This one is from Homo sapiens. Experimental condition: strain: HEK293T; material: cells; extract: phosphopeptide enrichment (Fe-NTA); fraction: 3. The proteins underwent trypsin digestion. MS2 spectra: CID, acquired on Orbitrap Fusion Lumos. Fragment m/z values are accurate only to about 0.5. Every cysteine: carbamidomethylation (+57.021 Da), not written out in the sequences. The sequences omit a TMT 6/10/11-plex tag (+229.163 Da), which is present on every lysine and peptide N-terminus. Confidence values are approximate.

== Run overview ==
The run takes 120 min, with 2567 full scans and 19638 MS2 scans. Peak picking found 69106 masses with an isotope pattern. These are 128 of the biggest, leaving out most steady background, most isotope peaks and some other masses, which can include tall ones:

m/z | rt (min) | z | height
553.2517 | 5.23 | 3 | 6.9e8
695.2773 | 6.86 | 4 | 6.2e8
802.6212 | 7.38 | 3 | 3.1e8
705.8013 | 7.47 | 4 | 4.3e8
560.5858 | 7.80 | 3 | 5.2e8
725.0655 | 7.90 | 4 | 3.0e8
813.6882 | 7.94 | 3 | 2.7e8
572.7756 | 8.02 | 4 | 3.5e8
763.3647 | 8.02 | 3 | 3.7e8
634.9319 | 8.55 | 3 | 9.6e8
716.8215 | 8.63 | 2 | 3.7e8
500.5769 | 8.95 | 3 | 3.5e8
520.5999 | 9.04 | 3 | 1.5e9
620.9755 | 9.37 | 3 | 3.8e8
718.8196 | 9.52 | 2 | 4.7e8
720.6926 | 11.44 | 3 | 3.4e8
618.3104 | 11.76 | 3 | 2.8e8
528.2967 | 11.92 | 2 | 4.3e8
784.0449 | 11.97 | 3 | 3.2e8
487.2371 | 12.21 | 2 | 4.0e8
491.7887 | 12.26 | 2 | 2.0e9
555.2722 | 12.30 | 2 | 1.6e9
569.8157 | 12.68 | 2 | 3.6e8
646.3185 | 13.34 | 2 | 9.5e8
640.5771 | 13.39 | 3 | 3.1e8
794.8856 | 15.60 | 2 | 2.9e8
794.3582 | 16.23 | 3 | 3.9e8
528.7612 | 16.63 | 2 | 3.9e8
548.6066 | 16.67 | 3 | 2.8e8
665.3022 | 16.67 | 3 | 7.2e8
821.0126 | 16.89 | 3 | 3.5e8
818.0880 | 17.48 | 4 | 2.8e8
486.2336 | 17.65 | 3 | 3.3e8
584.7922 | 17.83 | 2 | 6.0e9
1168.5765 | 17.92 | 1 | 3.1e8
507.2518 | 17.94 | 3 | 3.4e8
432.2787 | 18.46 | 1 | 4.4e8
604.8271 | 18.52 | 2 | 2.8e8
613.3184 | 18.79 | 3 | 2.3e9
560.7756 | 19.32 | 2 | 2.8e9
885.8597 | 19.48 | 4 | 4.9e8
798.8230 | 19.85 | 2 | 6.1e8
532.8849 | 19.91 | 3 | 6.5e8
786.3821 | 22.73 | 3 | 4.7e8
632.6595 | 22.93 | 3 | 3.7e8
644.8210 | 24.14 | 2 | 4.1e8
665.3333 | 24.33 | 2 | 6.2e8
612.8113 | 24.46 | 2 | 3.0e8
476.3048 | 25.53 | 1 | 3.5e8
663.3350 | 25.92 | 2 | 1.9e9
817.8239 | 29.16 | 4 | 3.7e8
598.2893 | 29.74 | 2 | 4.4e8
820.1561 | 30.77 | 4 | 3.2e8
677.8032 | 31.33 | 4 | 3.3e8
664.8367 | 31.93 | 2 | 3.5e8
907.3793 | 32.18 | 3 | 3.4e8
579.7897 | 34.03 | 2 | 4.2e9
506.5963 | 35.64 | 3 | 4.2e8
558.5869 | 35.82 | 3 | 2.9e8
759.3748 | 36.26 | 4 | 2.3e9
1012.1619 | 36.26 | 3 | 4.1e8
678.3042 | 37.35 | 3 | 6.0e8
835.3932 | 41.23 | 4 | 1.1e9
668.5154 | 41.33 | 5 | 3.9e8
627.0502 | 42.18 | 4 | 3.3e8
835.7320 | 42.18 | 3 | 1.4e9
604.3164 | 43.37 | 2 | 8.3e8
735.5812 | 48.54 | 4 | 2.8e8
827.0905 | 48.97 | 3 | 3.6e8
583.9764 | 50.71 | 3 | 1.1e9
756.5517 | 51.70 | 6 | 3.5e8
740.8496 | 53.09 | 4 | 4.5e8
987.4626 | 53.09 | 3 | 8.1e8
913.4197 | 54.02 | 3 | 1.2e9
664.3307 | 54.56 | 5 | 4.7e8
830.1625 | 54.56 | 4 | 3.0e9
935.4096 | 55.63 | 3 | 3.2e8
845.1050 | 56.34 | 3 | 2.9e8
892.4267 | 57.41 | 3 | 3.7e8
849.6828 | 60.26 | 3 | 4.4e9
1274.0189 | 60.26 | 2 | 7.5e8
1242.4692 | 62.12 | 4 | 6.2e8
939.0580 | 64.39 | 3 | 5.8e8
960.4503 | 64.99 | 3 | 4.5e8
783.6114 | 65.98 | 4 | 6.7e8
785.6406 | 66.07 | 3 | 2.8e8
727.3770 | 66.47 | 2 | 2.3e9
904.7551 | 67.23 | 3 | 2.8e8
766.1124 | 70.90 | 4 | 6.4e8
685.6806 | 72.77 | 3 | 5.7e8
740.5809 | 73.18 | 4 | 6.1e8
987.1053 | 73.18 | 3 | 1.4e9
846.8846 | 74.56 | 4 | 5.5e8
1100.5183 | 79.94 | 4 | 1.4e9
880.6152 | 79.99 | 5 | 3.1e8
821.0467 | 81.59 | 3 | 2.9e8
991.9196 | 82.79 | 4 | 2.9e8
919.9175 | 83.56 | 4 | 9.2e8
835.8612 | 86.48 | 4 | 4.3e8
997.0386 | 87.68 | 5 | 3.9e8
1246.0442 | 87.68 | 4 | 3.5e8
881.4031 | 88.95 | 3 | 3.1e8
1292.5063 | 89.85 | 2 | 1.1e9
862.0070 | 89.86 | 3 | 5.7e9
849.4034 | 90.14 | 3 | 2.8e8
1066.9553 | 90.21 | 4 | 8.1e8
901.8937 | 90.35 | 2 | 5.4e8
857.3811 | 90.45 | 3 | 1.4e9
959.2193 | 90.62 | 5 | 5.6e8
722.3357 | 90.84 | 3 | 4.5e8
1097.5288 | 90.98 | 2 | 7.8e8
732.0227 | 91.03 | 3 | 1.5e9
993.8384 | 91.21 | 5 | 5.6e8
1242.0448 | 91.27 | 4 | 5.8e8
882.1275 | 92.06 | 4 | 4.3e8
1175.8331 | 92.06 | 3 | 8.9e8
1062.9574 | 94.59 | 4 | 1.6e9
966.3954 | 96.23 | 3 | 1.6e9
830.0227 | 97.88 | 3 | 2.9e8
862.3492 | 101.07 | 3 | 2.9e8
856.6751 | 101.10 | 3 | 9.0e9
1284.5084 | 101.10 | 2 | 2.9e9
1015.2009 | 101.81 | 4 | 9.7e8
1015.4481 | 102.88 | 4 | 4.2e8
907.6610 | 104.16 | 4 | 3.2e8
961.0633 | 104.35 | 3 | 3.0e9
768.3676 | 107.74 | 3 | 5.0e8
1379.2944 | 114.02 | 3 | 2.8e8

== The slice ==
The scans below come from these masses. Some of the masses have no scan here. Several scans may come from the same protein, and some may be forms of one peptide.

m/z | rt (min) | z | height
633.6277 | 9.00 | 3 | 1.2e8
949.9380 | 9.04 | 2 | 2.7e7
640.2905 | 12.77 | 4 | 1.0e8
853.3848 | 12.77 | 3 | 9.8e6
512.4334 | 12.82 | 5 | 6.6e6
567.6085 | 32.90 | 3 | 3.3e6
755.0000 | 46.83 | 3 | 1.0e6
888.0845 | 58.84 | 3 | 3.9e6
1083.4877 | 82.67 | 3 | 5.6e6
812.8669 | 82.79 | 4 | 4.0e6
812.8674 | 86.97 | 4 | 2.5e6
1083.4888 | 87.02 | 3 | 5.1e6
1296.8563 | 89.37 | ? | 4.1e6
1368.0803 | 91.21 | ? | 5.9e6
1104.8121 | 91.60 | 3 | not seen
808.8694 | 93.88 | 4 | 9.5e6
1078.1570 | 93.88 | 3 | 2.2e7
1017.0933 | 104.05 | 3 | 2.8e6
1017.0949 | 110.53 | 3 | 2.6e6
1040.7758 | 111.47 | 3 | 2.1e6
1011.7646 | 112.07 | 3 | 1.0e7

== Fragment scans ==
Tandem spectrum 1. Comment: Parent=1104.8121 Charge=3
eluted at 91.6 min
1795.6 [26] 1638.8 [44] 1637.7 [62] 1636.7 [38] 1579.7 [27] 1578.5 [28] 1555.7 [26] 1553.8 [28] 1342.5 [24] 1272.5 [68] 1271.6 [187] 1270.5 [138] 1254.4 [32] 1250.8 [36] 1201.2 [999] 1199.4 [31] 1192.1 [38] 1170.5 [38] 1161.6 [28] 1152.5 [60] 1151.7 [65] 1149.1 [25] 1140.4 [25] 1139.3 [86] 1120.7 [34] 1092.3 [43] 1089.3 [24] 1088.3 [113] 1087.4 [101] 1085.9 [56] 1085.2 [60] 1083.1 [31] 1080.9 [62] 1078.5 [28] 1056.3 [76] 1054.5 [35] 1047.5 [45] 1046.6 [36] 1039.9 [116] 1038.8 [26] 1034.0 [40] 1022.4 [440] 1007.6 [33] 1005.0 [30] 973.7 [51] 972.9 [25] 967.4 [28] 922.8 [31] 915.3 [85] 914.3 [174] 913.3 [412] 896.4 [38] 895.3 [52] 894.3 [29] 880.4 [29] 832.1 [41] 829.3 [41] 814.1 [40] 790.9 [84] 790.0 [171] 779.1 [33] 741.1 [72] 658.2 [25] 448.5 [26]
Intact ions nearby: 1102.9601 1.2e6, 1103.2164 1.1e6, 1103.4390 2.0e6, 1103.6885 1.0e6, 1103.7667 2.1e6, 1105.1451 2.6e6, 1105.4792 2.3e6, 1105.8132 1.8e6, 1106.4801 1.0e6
Call: EEPQTVPEMPGET[Phospho]PPLS[Phospho]PIDMESQER
Confidence in the match: almost certain, 98%
Peaks accounted for:
* 779.1 = y6
* 894.3 = y7 +D
* 1271.6 = y10 +S[Phospho]PI
* 1578.5 = y13 +PPL
* 790.0 = y13^2
* 880.4 = y14^2 +T[Phospho]
* 913.3 = b6
* 1139.3 = b8 +PE
* 1270.5 = b9 +M
* 1553.8 = b12 +PGE
* 1254.4 = y10-NH3
* 1636.7 = b13-H3PO4
* 1087.4 = y18^2 or y9-NH3
* 914.3 = b6 iso1
* 1140.4 = b8 iso1
* 1272.5 = y10 iso1
* 1579.7 = y13 iso1

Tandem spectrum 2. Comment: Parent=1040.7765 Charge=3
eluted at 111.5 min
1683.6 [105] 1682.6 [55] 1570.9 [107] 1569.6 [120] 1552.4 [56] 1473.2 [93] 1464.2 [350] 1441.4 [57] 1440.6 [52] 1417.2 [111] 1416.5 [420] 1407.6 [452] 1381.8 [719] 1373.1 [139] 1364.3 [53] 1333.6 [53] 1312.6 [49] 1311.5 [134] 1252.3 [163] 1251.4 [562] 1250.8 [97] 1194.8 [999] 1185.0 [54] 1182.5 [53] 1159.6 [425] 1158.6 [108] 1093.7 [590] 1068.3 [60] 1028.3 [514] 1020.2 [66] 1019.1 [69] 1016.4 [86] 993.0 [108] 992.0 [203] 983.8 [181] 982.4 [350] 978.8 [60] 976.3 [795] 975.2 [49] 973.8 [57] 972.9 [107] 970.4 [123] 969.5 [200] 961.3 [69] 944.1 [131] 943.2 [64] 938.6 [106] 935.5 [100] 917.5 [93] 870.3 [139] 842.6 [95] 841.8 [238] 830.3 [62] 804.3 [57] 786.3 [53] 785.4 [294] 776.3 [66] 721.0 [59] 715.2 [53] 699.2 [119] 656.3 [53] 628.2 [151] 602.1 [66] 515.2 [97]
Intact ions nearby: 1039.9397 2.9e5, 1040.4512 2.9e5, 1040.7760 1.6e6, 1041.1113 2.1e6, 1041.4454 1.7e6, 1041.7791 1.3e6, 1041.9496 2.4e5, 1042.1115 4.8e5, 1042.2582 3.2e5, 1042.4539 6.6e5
Call: ALGGEDS[Phospho]ENEEELGDEAMMALDQSLAS
Confidence in the match: highly likely, 90%
Peaks accounted for:
* 804.3 = y8
* 935.5 = y9 +M
* 1381.8 = y13
* 1068.3 = b8
* 1182.5 = b9 +N
* 1311.5 = b10 +E
* 1440.6 = b11 +E
* 1569.6 = b12 +E
* 785.4 = b12^2
* 1682.6 = b13 +L
* 841.8 = b13^2
* 870.3 = b14^2 +G
* 1028.3 = b17^2 +DEA
* 1093.7 = b18^2 +M
* 1194.8 = b20^2 +MA
* 1251.4 = b21^2 +L
* 1416.5 = b24^2 +DQS
* 602.1 = y6-H2O
* 715.2 = y7-H2O
* 917.5 = y9-H2O
* 1019.1 = b17-H2O^2
* 1312.6 = b10 iso1
* 1441.4 = b11 iso1

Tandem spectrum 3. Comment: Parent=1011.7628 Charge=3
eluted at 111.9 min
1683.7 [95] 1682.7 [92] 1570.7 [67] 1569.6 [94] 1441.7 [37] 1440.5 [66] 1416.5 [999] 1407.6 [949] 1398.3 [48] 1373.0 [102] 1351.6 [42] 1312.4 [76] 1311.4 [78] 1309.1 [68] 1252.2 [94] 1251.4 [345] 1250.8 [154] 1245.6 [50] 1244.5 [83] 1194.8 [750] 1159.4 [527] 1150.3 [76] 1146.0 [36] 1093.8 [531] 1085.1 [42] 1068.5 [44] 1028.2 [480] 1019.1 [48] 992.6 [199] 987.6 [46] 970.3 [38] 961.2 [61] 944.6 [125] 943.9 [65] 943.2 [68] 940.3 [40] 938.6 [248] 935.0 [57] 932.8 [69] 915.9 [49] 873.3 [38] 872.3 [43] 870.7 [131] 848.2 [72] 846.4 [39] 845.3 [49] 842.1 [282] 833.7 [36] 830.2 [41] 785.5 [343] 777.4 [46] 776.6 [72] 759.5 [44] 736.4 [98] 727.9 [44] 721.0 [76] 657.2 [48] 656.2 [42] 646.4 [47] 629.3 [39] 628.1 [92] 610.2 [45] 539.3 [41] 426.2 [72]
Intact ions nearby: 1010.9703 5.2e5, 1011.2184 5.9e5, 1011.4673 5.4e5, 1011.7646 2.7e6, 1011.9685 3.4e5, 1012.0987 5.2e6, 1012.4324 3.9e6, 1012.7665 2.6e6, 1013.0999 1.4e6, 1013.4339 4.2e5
Against scan 2, this peptide measures about 87.04 Da lighter. Shared peaks include scan 2's b13, b13^2, b14^2, b17^2, b18^2, b20^2, b21^2 and b24^2. Moved by the same mass: scan 2's y9 to 848.2 (y8 here).
Call: ALGGEDS[Phospho]ENEEELGDEAMMALDQSLA
Confidence in the match: highly likely, 90%
Peaks accounted for:
* 646.4 = y6
* 848.2 = y8 +MA
* 1351.6 = y13
* 657.2 = b5
* 1068.5 = b8 +DS[Phospho]E
* 1311.4 = b10 +NE
* 1440.5 = b11 +E
* 1569.6 = b12 +E
* 785.5 = b12^2
* 1682.7 = b13 +L
* 842.1 = b13^2
* 870.7 = b14^2 +G
* 992.6 = b16^2 +DE
* 1028.2 = b17^2 +A
* 1093.8 = b18^2 +M
* 1159.4 = b19^2 +M
* 1194.8 = b20^2 +A
* 1251.4 = b21^2 +L
* 1373.0 = b23^2 +DQ
* 1416.5 = b24^2 +S
* 628.1 = y6-H2O
* 1244.5 = y22-H2O^2
* 970.3 = b8-H3PO4
* 736.4 = b12-H3PO4^2
* 1019.1 = b17-H2O^2
* 1312.4 = b10 iso1
* 1441.7 = b11 iso1
* 1570.7 = b12 iso1
* 1683.7 = b13 iso1

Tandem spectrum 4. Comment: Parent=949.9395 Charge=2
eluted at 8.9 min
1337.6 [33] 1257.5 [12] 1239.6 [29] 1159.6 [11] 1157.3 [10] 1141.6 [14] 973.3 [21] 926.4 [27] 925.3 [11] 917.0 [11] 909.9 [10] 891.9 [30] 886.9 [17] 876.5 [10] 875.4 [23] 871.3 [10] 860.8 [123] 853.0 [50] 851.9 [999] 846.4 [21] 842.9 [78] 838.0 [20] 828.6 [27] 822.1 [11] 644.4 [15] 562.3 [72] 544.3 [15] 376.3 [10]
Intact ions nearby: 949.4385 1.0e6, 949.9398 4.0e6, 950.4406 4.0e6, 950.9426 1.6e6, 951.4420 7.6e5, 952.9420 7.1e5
Call: GKS[Phospho]DS[Phospho]EDGEK
Confidence in the match: highly likely, 90%
Peaks accounted for:
* 376.3 = y1 +K
* 562.3 = y3 +GE
* 973.3 = y6 +S[Phospho]ED
* 644.4 = b2 +GK
* 926.4 = b4 +S[Phospho]D
* 1337.6 = b7 +S[Phospho]ED
* 875.4 = y6-H3PO4
* 1157.3 = y8-H3PO4
* 828.6 = b4-H3PO4
* 1239.6 = b7-H3PO4
* 876.5 = y6-H3PO4 iso1

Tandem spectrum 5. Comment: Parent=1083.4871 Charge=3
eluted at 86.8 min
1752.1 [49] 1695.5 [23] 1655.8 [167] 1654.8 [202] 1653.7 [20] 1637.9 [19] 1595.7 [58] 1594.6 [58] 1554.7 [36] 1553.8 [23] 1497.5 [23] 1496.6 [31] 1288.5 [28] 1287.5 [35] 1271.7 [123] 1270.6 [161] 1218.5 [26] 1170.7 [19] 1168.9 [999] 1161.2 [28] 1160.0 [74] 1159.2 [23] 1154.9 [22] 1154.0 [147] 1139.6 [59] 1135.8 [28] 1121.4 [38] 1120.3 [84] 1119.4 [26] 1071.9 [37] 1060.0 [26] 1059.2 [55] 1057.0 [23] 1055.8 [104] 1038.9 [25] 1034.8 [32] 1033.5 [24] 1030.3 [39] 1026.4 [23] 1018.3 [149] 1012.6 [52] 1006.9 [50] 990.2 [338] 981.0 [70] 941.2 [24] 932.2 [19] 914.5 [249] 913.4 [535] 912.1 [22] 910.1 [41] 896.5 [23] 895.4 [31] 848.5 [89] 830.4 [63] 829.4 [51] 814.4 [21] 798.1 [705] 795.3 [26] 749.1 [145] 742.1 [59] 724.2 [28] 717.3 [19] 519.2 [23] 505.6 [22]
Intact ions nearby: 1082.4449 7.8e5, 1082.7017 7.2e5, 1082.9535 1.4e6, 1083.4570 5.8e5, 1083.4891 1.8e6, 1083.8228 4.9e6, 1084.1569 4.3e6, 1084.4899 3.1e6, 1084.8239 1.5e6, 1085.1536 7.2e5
Relative to scan 1, this peptide measures about 63.98 Da lighter. Shared peaks include scan 1's b8, b9 and b12. Moved by the same mass, divided by the ion's charge: that scan's y14^2 to 848.5.
Call: EEPQTVPEMPGETPPLS[Phospho]PIDM[Oxidation]ESQER
Confidence in the match: almost certain, 99%
Peaks accounted for:
* 519.2 = y4
* 795.3 = y6 +M[Oxidation]E
* 1287.5 = y10
* 1594.6 = y13 +PPL
* 798.1 = y13^2
* 848.5 = y14^2 +T
* 990.2 = y17^2 +PGE
* 1120.3 = y19^2 +EM
* 1168.9 = y20^2 +P
* 814.4 = b5
* 1139.6 = b8 +VPE
* 1270.6 = b9 +M
* 1553.8 = b12 +PGE
* 1654.8 = b13 +T
* 895.4 = b6-H2O
* 749.1 = y13-H3PO4^2 or y12^2
* 913.4 = b6 or y15^2
* 1055.8 = y18^2 or b17-H2O^2
* 1271.7 = b9 iso1
* 1288.5 = y10 iso1
* 1595.7 = y13 iso1
* 1655.8 = b13 iso1

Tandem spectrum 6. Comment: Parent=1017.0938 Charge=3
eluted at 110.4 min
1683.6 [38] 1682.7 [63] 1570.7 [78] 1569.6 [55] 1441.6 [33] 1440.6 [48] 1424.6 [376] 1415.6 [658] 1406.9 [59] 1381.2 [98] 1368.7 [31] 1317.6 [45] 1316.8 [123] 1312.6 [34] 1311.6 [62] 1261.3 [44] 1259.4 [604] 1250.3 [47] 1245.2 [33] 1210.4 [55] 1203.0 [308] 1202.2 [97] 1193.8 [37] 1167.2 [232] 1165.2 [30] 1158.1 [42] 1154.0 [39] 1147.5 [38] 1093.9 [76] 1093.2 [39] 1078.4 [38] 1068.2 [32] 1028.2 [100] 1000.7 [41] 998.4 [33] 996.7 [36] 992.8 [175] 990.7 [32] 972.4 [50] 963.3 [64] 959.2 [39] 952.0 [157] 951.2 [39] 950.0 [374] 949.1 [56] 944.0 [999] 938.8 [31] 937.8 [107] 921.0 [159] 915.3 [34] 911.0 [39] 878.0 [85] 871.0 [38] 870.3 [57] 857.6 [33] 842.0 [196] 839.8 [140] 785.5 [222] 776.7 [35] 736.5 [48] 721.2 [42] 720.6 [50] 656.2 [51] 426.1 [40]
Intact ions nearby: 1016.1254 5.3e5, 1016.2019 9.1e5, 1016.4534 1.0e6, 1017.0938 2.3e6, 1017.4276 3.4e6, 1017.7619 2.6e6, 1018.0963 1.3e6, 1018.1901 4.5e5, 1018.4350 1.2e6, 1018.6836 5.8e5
Call: ALGGEDS[Phospho]ENEEELGDEAMM[Oxidation]ALDQSLA
Confidence in the match: less likely, 35%
Alternatives: ALGGEDS[Phospho]ENEEELGDEAM[Oxidation]MALDQSLA (less likely, 20%)
Peaks accounted for (first sequence):
* 1311.6 = b10
* 1440.6 = b11 +E
* 1569.6 = b12 +E
* 785.5 = b12^2
* 1682.7 = b13 +L
* 842.0 = b13^2
* 992.8 = b16^2 +GDE
* 1028.2 = b17^2 +A
* 1167.2 = b19^2 +MM[Oxidation]
* 1203.0 = b20^2 +A
* 1259.4 = b21^2 +L
* 1316.8 = b22^2 +D
* 1158.1 = b19-H2O^2
* 1312.6 = b10 iso1
* 1441.6 = b11 iso1
* 1683.6 = b13 iso1

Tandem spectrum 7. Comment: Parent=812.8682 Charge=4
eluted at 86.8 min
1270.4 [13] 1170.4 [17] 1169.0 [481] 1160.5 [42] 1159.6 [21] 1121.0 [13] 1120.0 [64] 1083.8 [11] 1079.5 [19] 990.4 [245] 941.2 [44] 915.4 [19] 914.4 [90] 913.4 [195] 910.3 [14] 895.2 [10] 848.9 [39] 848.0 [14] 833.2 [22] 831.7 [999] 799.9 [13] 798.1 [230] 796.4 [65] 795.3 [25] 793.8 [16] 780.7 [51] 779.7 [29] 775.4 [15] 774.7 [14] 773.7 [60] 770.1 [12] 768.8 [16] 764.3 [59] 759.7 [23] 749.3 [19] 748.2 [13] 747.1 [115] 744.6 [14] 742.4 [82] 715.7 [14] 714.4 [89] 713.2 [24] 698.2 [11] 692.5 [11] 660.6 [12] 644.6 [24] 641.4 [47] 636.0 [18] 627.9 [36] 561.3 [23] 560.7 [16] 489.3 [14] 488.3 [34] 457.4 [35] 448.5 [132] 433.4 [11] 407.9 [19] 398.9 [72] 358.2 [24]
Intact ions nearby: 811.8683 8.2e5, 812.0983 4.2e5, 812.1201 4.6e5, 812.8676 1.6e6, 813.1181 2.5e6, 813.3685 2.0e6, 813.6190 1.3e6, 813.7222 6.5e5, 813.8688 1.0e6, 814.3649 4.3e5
Same neutral mass as scan 5, in a different charge state and at about the same time. Recurring here: that scan's y6, y13^2 and y17^2.
Call: EEPQTVPEMPGETPPLS[Phospho]PIDM[Oxidation]ESQER
Confidence in the match: highly likely, 90%
Alternatives: EEPQTVPEMPGET[Phospho]PPLSPIDM[Oxidation]ESQER (less likely, 5%)
Peaks accounted for (first sequence):
* 795.3 = y6
* 798.1 = y13^2
* 990.4 = y17^2
* 488.3 = b2 +EE
* 713.2 = b4 +PQ
* 913.4 = b6 +TV
* 1159.6 = y20-H2O^2
* 796.4 = b5-H2O
* 489.3 = b2 iso1
* 914.4 = b6 iso1

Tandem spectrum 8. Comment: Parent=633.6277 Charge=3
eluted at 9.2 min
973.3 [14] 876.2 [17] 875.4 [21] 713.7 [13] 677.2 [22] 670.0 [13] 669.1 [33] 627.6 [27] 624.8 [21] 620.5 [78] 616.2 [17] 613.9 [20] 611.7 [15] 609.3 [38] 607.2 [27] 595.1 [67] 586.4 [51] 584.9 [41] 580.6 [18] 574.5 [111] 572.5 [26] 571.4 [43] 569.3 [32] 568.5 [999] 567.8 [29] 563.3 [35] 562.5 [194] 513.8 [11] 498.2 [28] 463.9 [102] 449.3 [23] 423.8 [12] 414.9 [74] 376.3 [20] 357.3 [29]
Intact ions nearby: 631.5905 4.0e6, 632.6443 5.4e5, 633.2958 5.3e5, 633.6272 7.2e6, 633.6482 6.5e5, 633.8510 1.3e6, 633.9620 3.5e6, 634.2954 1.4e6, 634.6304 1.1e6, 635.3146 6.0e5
The same neutral mass as scan 4, at another charge and at about the same time. The peaks in common include scan 4's y1, y3 and y6.
Call: GKS[Phospho]DS[Phospho]EDGEK
Confidence in the match: almost certain, 99%
Peaks accounted for:
* 376.3 = y1 +K
* 562.5 = y3 +GE
* 677.2 = y4 +D
* 973.3 = y6 +S[Phospho]E
* 463.9 = b4^2
* 875.4 = y6-H3PO4
* 357.3 = b3-H3PO4^2
* 414.9 = b4-H3PO4^2
* 498.2 = b5-H3PO4^2
* 620.5 = b7-H3PO4^2
* 563.3 = y3 iso1

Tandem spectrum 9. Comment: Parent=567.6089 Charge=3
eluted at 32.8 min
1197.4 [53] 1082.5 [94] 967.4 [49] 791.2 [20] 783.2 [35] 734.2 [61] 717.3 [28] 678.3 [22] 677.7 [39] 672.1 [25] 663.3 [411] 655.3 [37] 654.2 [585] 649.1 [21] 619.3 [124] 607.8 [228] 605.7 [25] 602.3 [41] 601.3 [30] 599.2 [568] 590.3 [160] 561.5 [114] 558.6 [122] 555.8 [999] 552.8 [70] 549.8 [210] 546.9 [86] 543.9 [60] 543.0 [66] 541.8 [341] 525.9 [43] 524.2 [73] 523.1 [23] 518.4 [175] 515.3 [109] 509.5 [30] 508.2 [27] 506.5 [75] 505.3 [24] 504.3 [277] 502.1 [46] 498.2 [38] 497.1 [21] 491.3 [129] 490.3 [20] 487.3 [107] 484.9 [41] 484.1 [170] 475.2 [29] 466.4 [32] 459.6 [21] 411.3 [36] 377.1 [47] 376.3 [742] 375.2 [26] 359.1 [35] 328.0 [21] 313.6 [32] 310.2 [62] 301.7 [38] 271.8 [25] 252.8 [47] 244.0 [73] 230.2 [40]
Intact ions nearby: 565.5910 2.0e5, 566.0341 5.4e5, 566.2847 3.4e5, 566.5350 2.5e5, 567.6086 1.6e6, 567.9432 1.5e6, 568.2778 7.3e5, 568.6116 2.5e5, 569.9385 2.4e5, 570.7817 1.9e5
Call: NFYES[Dehydrated]DDDQK
Confidence in the match: more likely than not, 75%
Alternatives: NFYESD[Dehydrated]DDQK (less likely, 10%)
Peaks accounted for (first sequence):
* 376.3 = y1 +K
* 504.3 = y2 +Q
* 252.8 = y2^2
* 619.3 = y3 +D
* 310.2 = y3^2
* 459.6 = y6^2 +S[Dehydrated]DD
* 524.2 = y7^2 +E
* 605.7 = y8^2 +Y
* 491.3 = b2 +NF
* 967.4 = b6
* 484.1 = b6^2
* 1082.5 = b7 +D
* 541.8 = b7^2
* 1197.4 = b8 +D
* 599.2 = b8^2
* 663.3 = b9^2 +Q
* 487.3 = y2-NH3
* 602.3 = y3-NH3
* 515.3 = y7-H2O^2
* 475.2 = b6-H2O^2
* 590.3 = b8-H2O^2
* 654.2 = b3 or b9-H2O^2
* 561.5 = precursor-H2O^3
* 377.1 = y1 iso1
* 505.3 = y2 iso1

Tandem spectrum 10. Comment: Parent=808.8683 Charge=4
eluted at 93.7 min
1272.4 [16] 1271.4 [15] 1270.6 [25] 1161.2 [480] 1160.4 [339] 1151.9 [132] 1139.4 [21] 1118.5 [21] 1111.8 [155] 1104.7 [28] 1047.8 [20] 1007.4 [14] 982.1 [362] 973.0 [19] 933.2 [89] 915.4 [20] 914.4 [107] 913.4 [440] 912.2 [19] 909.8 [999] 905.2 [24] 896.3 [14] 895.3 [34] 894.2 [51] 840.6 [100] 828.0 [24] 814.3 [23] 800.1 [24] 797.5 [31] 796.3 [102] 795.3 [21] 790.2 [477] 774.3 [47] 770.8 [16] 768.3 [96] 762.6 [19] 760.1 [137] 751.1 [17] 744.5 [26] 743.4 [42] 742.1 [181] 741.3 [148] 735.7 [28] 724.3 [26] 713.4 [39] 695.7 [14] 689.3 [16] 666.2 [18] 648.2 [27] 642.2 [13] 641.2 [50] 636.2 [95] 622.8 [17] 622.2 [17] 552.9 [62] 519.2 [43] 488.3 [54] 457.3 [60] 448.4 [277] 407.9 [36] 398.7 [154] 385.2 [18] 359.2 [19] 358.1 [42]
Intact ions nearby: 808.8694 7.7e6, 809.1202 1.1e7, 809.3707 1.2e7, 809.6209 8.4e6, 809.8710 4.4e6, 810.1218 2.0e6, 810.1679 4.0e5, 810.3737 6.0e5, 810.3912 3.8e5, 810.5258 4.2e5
Against scan 1, the neutral mass is about 79.97 Da lighter. Recurring here: scan 1's b6, b8, b9, y7 and y13^2. Moved by the same mass, divided by the ion's charge: scan 1's y14^2 to 840.6.
Call: EEPQTVPEMPGETPPLS[Phospho]PIDMESQER
Confidence in the match: almost certain, 99%
Peaks accounted for:
* 519.2 = y4
* 648.2 = y5 +E
* 894.2 = y7 +DM
* 552.9 = y9^2 +PI
* 790.2 = y13^2
* 840.6 = y14^2 +T
* 982.1 = y17^2 +PGE
* 1160.4 = y20^2 +PEM
* 488.3 = b2 +EE
* 713.4 = b4 +PQ
* 814.3 = b5 +T
* 913.4 = b6 +V
* 1139.4 = b8 +PE
* 1270.6 = b9 +M
* 828.0 = b13^2
* 796.3 = b5-H2O
* 636.2 = y10^2 or b9^2
* 741.3 = y12^2 or y13-H3PO4^2
* 933.2 = y16^2 or y17-H3PO4^2
* 1111.8 = y19^2 or y20-H3PO4^2
* 1151.9 = y20-NH3^2 or y20-H2O^2
* 1161.2 = b19-H2O^2 or y21-H3PO4^2
* 797.5 = b5-H2O iso1
* 914.4 = b6 iso1

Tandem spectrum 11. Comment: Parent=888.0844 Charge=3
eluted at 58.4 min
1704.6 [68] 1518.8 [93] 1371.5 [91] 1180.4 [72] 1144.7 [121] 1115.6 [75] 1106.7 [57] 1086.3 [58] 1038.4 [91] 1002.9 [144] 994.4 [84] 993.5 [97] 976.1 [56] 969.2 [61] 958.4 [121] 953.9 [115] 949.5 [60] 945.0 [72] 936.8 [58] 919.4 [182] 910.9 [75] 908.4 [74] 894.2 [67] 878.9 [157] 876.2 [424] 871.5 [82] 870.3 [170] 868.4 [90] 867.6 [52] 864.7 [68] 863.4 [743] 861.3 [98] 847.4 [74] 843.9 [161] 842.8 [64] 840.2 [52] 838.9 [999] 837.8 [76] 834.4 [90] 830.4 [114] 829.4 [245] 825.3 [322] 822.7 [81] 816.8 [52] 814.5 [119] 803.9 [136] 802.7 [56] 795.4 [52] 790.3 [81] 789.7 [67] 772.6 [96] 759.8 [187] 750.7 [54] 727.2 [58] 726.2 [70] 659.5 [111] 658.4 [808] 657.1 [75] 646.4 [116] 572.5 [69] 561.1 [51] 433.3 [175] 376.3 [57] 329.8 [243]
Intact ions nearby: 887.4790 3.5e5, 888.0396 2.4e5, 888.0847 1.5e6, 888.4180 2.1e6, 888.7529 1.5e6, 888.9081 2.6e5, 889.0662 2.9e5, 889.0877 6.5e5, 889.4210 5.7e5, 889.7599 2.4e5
Call: LS[Phospho]SEVSGSGSGNFGEEGNPQGK
Confidence in the match: about even, 50%
Alternatives: LSS[Phospho]EVSGSGSGNFGEEGNPQGK (about even, 45%)
Peaks accounted for (first sequence):
* 376.3 = y1 +K
* 433.3 = y2 +G
* 561.1 = y3 +Q
* 658.4 = y4 +P
* 329.8 = y4^2
* 772.6 = y5 +N
* 829.4 = y6 +G
* 1144.7 = y9 +GEE
* 646.4 = y10^2 +F
* 847.4 = y15^2
* 876.2 = y16^2 +G
* 919.4 = y17^2 +S
* 726.2 = b4
* 825.3 = b5 +V
* 1371.5 = b12
* 1518.8 = b13 +F
* 759.8 = b13^2
* 1704.6 = b15 +GE
* 1115.6 = b20^2
* 814.5 = b6-H3PO4
* 1038.4 = b8-H2O
* 750.7 = b13-H2O^2
* 843.9 = b15-H2O^2
* 868.4 = b16-H3PO4^2
* 908.4 = b16-H2O^2
* 936.8 = b17-H2O^2
* 953.9 = b18-H3PO4^2
* 1106.7 = b20-H2O^2
* 803.9 = y14^2 or b15-H3PO4^2
* 958.4 = y7 or b8-H3PO4
* 1002.9 = b18^2 or b19-H3PO4^2
* 659.5 = y4 iso1
* 830.4 = y6 iso1

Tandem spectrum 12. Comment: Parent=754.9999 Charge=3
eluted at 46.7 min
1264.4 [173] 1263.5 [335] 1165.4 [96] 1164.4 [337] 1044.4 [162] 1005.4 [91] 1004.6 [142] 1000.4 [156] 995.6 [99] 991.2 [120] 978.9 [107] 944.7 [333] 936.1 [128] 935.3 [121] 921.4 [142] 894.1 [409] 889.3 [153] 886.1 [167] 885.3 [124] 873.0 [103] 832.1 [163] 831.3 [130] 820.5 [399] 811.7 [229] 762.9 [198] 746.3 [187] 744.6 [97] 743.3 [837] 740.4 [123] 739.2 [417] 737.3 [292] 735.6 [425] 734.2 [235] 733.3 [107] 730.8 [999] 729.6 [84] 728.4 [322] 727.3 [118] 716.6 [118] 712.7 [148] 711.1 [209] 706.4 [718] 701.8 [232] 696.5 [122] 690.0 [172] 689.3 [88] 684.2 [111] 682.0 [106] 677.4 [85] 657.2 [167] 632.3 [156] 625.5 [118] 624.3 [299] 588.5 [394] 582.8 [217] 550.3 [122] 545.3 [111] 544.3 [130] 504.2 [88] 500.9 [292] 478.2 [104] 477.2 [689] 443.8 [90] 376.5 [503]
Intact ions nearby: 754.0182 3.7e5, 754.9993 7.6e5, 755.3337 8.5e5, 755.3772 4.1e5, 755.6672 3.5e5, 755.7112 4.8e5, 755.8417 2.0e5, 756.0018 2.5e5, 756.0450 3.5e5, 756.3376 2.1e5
Call: EADSSSDY[Phospho]VNM[Oxidation]DFTK
Confidence in the match: highly likely, 85%
Alternatives: EADSS[Phospho]SDYVNM[Oxidation]DFTK (less likely, 5%)
Peaks accounted for (first sequence):
* 477.2 = y2 +TK
* 624.3 = y3 +F
* 739.2 = y4 +D
* 443.8 = y5^2 +M[Oxidation]
* 1000.4 = y6 +N
* 500.9 = y6^2
* 550.3 = y7^2 +V
* 632.3 = b4
* 921.4 = b7 +SSD
* 1164.4 = b8 +Y[Phospho]
* 582.8 = b8^2
* 1263.5 = b9 +V
* 689.3 = b10^2 +N
* 762.9 = b11^2 +M[Oxidation]
* 820.5 = b12^2 +D
* 894.1 = b13^2 +F
* 944.7 = b14^2 +T
* 935.3 = b14-H2O^2
* 478.2 = y2 iso1
* 625.5 = y3 iso1
* 740.4 = y4 iso1
* 1165.4 = b8 iso1
* 1264.4 = b9 iso1

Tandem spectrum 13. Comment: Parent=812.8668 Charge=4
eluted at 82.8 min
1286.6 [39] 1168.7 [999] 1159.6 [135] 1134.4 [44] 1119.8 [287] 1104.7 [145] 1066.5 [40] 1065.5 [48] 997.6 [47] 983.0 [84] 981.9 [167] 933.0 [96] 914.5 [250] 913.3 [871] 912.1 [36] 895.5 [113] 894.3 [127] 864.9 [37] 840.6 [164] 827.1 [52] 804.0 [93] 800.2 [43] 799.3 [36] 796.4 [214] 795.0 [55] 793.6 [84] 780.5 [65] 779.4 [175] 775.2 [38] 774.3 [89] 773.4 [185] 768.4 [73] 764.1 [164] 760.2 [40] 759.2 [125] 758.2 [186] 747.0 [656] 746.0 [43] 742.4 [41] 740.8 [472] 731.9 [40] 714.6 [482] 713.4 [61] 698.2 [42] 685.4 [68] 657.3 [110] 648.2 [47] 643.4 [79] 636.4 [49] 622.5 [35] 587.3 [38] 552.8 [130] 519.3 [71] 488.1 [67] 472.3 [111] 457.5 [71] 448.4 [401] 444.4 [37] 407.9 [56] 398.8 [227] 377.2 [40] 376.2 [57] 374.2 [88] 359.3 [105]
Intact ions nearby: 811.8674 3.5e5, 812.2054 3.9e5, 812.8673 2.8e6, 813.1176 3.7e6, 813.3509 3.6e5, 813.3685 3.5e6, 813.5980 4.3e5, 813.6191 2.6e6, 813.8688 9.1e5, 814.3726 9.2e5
The same precursor as scan 7, but 4 min earlier. A modification may sit on another residue here, which would move the fragments between the two sites. Shared peaks include scan 7's b2, b4 and b6.
Call: EEPQTVPEM[Oxidation]PGETPPLS[Phospho]PIDMESQER
Confidence in the match: highly likely, 90%
Alternatives: EEPQTVPEM[Oxidation]PGET[Phospho]PPLSPIDMESQER (less likely, 5%)
Peaks accounted for (first sequence):
* 519.3 = y4
* 648.2 = y5 +E
* 779.4 = y6 +M
* 894.3 = y7 +D
* 1104.7 = y9 +PI
* 552.8 = y9^2
* 636.4 = y10^2 +S[Phospho]
* 840.6 = y14^2
* 981.9 = y17^2 +PGE
* 1168.7 = y20^2 +PEM[Oxidation]
* 359.3 = b1 +E
* 488.1 = b2 +E
* 713.4 = b4 +PQ
* 913.3 = b6 +TV
* 587.3 = y10-H3PO4^2
* 740.8 = y13-H3PO4^2
* 1159.6 = y20-H2O^2
* 796.4 = b5-H2O
* 933.0 = b15^2 or y17-H3PO4^2
* 1119.8 = y20-H3PO4^2 or y19^2
* 780.5 = y6 iso1

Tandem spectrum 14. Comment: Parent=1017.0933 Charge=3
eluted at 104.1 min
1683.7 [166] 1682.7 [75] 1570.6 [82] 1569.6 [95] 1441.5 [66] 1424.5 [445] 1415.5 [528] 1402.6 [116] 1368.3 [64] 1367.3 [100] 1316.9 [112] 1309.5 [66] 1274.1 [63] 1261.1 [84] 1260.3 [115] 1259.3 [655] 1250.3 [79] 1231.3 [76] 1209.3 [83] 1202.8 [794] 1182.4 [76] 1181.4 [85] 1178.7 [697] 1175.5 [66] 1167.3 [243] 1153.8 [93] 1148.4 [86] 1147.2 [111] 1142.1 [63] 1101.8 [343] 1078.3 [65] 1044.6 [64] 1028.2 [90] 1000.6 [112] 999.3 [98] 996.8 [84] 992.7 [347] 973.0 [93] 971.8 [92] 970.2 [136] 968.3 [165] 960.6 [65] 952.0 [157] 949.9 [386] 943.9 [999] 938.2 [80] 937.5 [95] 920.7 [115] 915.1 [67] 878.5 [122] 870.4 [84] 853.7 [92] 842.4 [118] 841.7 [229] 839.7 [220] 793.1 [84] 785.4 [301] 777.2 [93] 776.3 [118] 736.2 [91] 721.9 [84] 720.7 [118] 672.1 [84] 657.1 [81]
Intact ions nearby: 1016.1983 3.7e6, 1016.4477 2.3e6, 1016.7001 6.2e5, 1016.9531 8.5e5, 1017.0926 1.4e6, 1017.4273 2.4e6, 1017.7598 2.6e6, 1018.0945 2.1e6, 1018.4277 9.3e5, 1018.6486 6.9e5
Call: ALGGEDS[Phospho]ENEEELGDEAM[Oxidation]MALDQSLA
Confidence in the match: about even, 40%
Alternatives: ALGGEDS[Phospho]ENEEELGDEAMM[Oxidation]ALDQSLA (less likely, 20%)
Peaks accounted for (first sequence):
* 1569.6 = b12
* 785.4 = b12^2
* 1682.7 = b13 +L
* 841.7 = b13^2
* 870.4 = b14^2 +G
* 992.7 = b16^2 +DE
* 1028.2 = b17^2 +A
* 1101.8 = b18^2 +M[Oxidation]
* 1167.3 = b19^2 +M
* 1202.8 = b20^2 +A
* 1259.3 = b21^2 +L
* 1316.9 = b22^2 +D
* 1424.5 = b24^2 +QS
* 1309.5 = y24-H2O^2
* 793.1 = b13-H3PO4^2
* 943.9 = b16-H3PO4^2
* 1153.8 = b20-H3PO4^2
* 1570.6 = b12 iso1

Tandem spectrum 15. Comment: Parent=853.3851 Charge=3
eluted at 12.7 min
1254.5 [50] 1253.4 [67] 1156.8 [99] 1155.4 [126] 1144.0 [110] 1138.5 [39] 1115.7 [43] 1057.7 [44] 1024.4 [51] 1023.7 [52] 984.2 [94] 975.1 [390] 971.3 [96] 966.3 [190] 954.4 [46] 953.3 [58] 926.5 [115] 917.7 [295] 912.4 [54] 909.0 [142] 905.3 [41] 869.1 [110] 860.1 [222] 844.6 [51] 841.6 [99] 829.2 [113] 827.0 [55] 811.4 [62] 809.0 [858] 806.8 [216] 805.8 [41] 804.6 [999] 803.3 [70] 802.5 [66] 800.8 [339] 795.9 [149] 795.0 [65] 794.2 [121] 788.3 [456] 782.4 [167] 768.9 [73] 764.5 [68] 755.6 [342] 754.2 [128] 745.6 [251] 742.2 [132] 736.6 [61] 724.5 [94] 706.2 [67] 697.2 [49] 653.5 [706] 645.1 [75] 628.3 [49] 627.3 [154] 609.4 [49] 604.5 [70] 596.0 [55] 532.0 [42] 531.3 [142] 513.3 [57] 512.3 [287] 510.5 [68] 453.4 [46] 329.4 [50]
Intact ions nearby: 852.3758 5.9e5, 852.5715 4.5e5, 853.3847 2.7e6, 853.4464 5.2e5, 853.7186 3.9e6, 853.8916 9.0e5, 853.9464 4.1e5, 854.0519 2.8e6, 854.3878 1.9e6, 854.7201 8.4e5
Call: VPRPPEREDS[Phospho]DNDDDTHVR
Confidence in the match: almost certain, 99%
Peaks accounted for:
* 512.3 = y4
* 742.2 = y6 +DD
* 971.3 = y8 +ND
* 1253.4 = y10 +S[Phospho]D
* 1115.7 = y18^2
* 329.4 = b1 +V
* 453.4 = b6^2
* 531.3 = b7^2 +R
* 596.0 = b8^2 +E
* 653.5 = b9^2 +D
* 794.2 = b11^2 +S[Phospho]D
* 909.0 = b13^2 +ND
* 966.3 = b14^2 +D
* 609.4 = y5-H2O
* 724.5 = y6-H2O
* 1155.4 = y10-H3PO4
* 745.6 = b11-H3PO4^2
* 802.5 = b12-H3PO4^2
* 860.1 = b13-H3PO4^2
* 917.7 = b14-H3PO4^2
* 975.1 = b15-H3PO4^2
* 627.3 = y5 or y10^2
* 513.3 = y4 iso1
* 1254.5 = y10 iso1

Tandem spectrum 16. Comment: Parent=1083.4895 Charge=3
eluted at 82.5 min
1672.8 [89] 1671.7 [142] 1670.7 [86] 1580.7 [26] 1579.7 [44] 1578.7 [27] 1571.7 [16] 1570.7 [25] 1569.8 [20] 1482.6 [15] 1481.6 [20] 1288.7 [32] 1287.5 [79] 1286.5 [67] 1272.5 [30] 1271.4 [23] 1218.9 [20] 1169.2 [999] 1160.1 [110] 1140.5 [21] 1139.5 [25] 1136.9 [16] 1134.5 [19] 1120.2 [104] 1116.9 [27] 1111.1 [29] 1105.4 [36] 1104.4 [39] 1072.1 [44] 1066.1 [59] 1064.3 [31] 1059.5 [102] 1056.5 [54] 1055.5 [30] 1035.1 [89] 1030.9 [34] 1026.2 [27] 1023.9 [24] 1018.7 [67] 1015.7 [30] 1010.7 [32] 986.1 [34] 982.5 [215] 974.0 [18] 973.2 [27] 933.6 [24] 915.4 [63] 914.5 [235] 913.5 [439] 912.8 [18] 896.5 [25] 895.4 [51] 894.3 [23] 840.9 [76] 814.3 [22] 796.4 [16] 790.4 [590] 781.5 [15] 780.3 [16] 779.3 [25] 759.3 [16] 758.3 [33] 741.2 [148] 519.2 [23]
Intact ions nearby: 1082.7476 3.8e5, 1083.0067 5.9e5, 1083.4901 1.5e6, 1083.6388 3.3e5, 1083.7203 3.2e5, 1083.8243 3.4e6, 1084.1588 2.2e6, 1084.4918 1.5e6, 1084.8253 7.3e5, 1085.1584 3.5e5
The same precursor as scan 5, but 4 min earlier. A modification may sit on another residue here, which would move the fragments between the two sites. Recurring here: scan 5's b5, b8, y4 and y19^2.
Call: EEPQTVPEM[Oxidation]PGETPPLS[Phospho]PIDMESQER
Confidence in the match: almost certain, 99%
Peaks accounted for:
* 519.2 = y4
* 779.3 = y6 +ME
* 894.3 = y7 +D
* 1104.4 = y9 +PI
* 1271.4 = y10 +S[Phospho]
* 1481.6 = y12 +PL
* 1578.7 = y13 +P
* 1055.5 = y18^2
* 1120.2 = y19^2 +E
* 814.3 = b5
* 913.5 = b6 +V
* 1139.5 = b8 +PE
* 1569.8 = b12
* 1670.7 = b13 +T
* 895.4 = b6-H2O
* 1023.9 = b17-H3PO4^2
* 741.2 = y12^2 or y13-H3PO4^2
* 780.3 = y6 iso1
* 914.5 = b6 iso1
* 1140.5 = b8 iso1
* 1482.6 = y12 iso1

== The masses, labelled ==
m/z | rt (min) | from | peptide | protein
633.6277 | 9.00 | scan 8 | GKS[Phospho]DS[Phospho]EDGEK | AP3B1
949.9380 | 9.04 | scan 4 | GKS[Phospho]DS[Phospho]EDGEK | AP3B1
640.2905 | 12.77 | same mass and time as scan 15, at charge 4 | VPRPPEREDS[Phospho]DNDDDTHVR | IRS4
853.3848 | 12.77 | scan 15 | VPRPPEREDS[Phospho]DNDDDTHVR | IRS4
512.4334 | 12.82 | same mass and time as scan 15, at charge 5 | VPRPPEREDS[Phospho]DNDDDTHVR | IRS4
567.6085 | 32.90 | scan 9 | NFYES[Dehydrated]DDDQK (site uncertain) | AP3B1
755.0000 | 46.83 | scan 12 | EADSSSDY[Phospho]VNM[Oxidation]DFTK (site uncertain) | IRS4
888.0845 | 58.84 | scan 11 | LS[Phospho]SEVSGSGSGNFGEEGNPQGK (site uncertain) | IRS4
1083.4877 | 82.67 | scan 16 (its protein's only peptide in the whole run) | EEPQTVPEM[Oxidation]PGETPPLS[Phospho]PIDMESQER | JUN (rests on one peptide)
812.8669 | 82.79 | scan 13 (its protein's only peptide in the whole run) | EEPQTVPEM[Oxidation]PGETPPLS[Phospho]PIDMESQER (site uncertain) | JUN (rests on one peptide)
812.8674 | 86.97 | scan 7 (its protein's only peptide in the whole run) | EEPQTVPEMPGETPPLS[Phospho]PIDM[Oxidation]ESQER (site uncertain) | JUN (rests on one peptide)
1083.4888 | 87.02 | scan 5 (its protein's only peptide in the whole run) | EEPQTVPEMPGETPPLS[Phospho]PIDM[Oxidation]ESQER | JUN (rests on one peptide)
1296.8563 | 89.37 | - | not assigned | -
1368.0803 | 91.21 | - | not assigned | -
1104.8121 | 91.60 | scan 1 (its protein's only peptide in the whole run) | EEPQTVPEMPGET[Phospho]PPLS[Phospho]PIDMESQER | JUN (rests on one peptide)
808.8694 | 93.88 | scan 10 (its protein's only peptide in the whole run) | EEPQTVPEMPGETPPLS[Phospho]PIDMESQER | JUN (rests on one peptide)
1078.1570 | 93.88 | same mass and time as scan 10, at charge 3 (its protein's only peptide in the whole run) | EEPQTVPEMPGETPPLS[Phospho]PIDMESQER | JUN (rests on one peptide)
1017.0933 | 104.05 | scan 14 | ALGGEDS[Phospho]ENEEELGDEAM[Oxidation]MALDQSLA (only a guess) | MYBBP1A, if the peptide is right
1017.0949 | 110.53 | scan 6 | ALGGEDS[Phospho]ENEEELGDEAMM[Oxidation]ALDQSLA (only a guess) | MYBBP1A, if the peptide is right
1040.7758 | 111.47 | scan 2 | ALGGEDS[Phospho]ENEEELGDEAMMALDQSLAS | MYBBP1A
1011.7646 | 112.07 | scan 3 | ALGGEDS[Phospho]ENEEELGDEAMMALDQSLA | MYBBP1A

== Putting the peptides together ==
- Scans 2 and 3: 2 peptides of Myb-binding protein 1A (MYBBP1A, Q9BQG0). These scans cover residues 769-795 of its 1328 residues. Scans 6 and 14 may belong here too.
- Scans 4, 8 and 9: 2 peptides of AP-3 complex subunit beta-1 (AP3B1, O00203). These scans cover residues 272-281 and 748-757 of its 1094 residues.
- Scans 11, 12 and 15: 3 peptides of Insulin receptor substrate 4 (IRS4, O14654). These scans cover residues 456-477, 914-928 and 1222-1240 of its 1257 residues.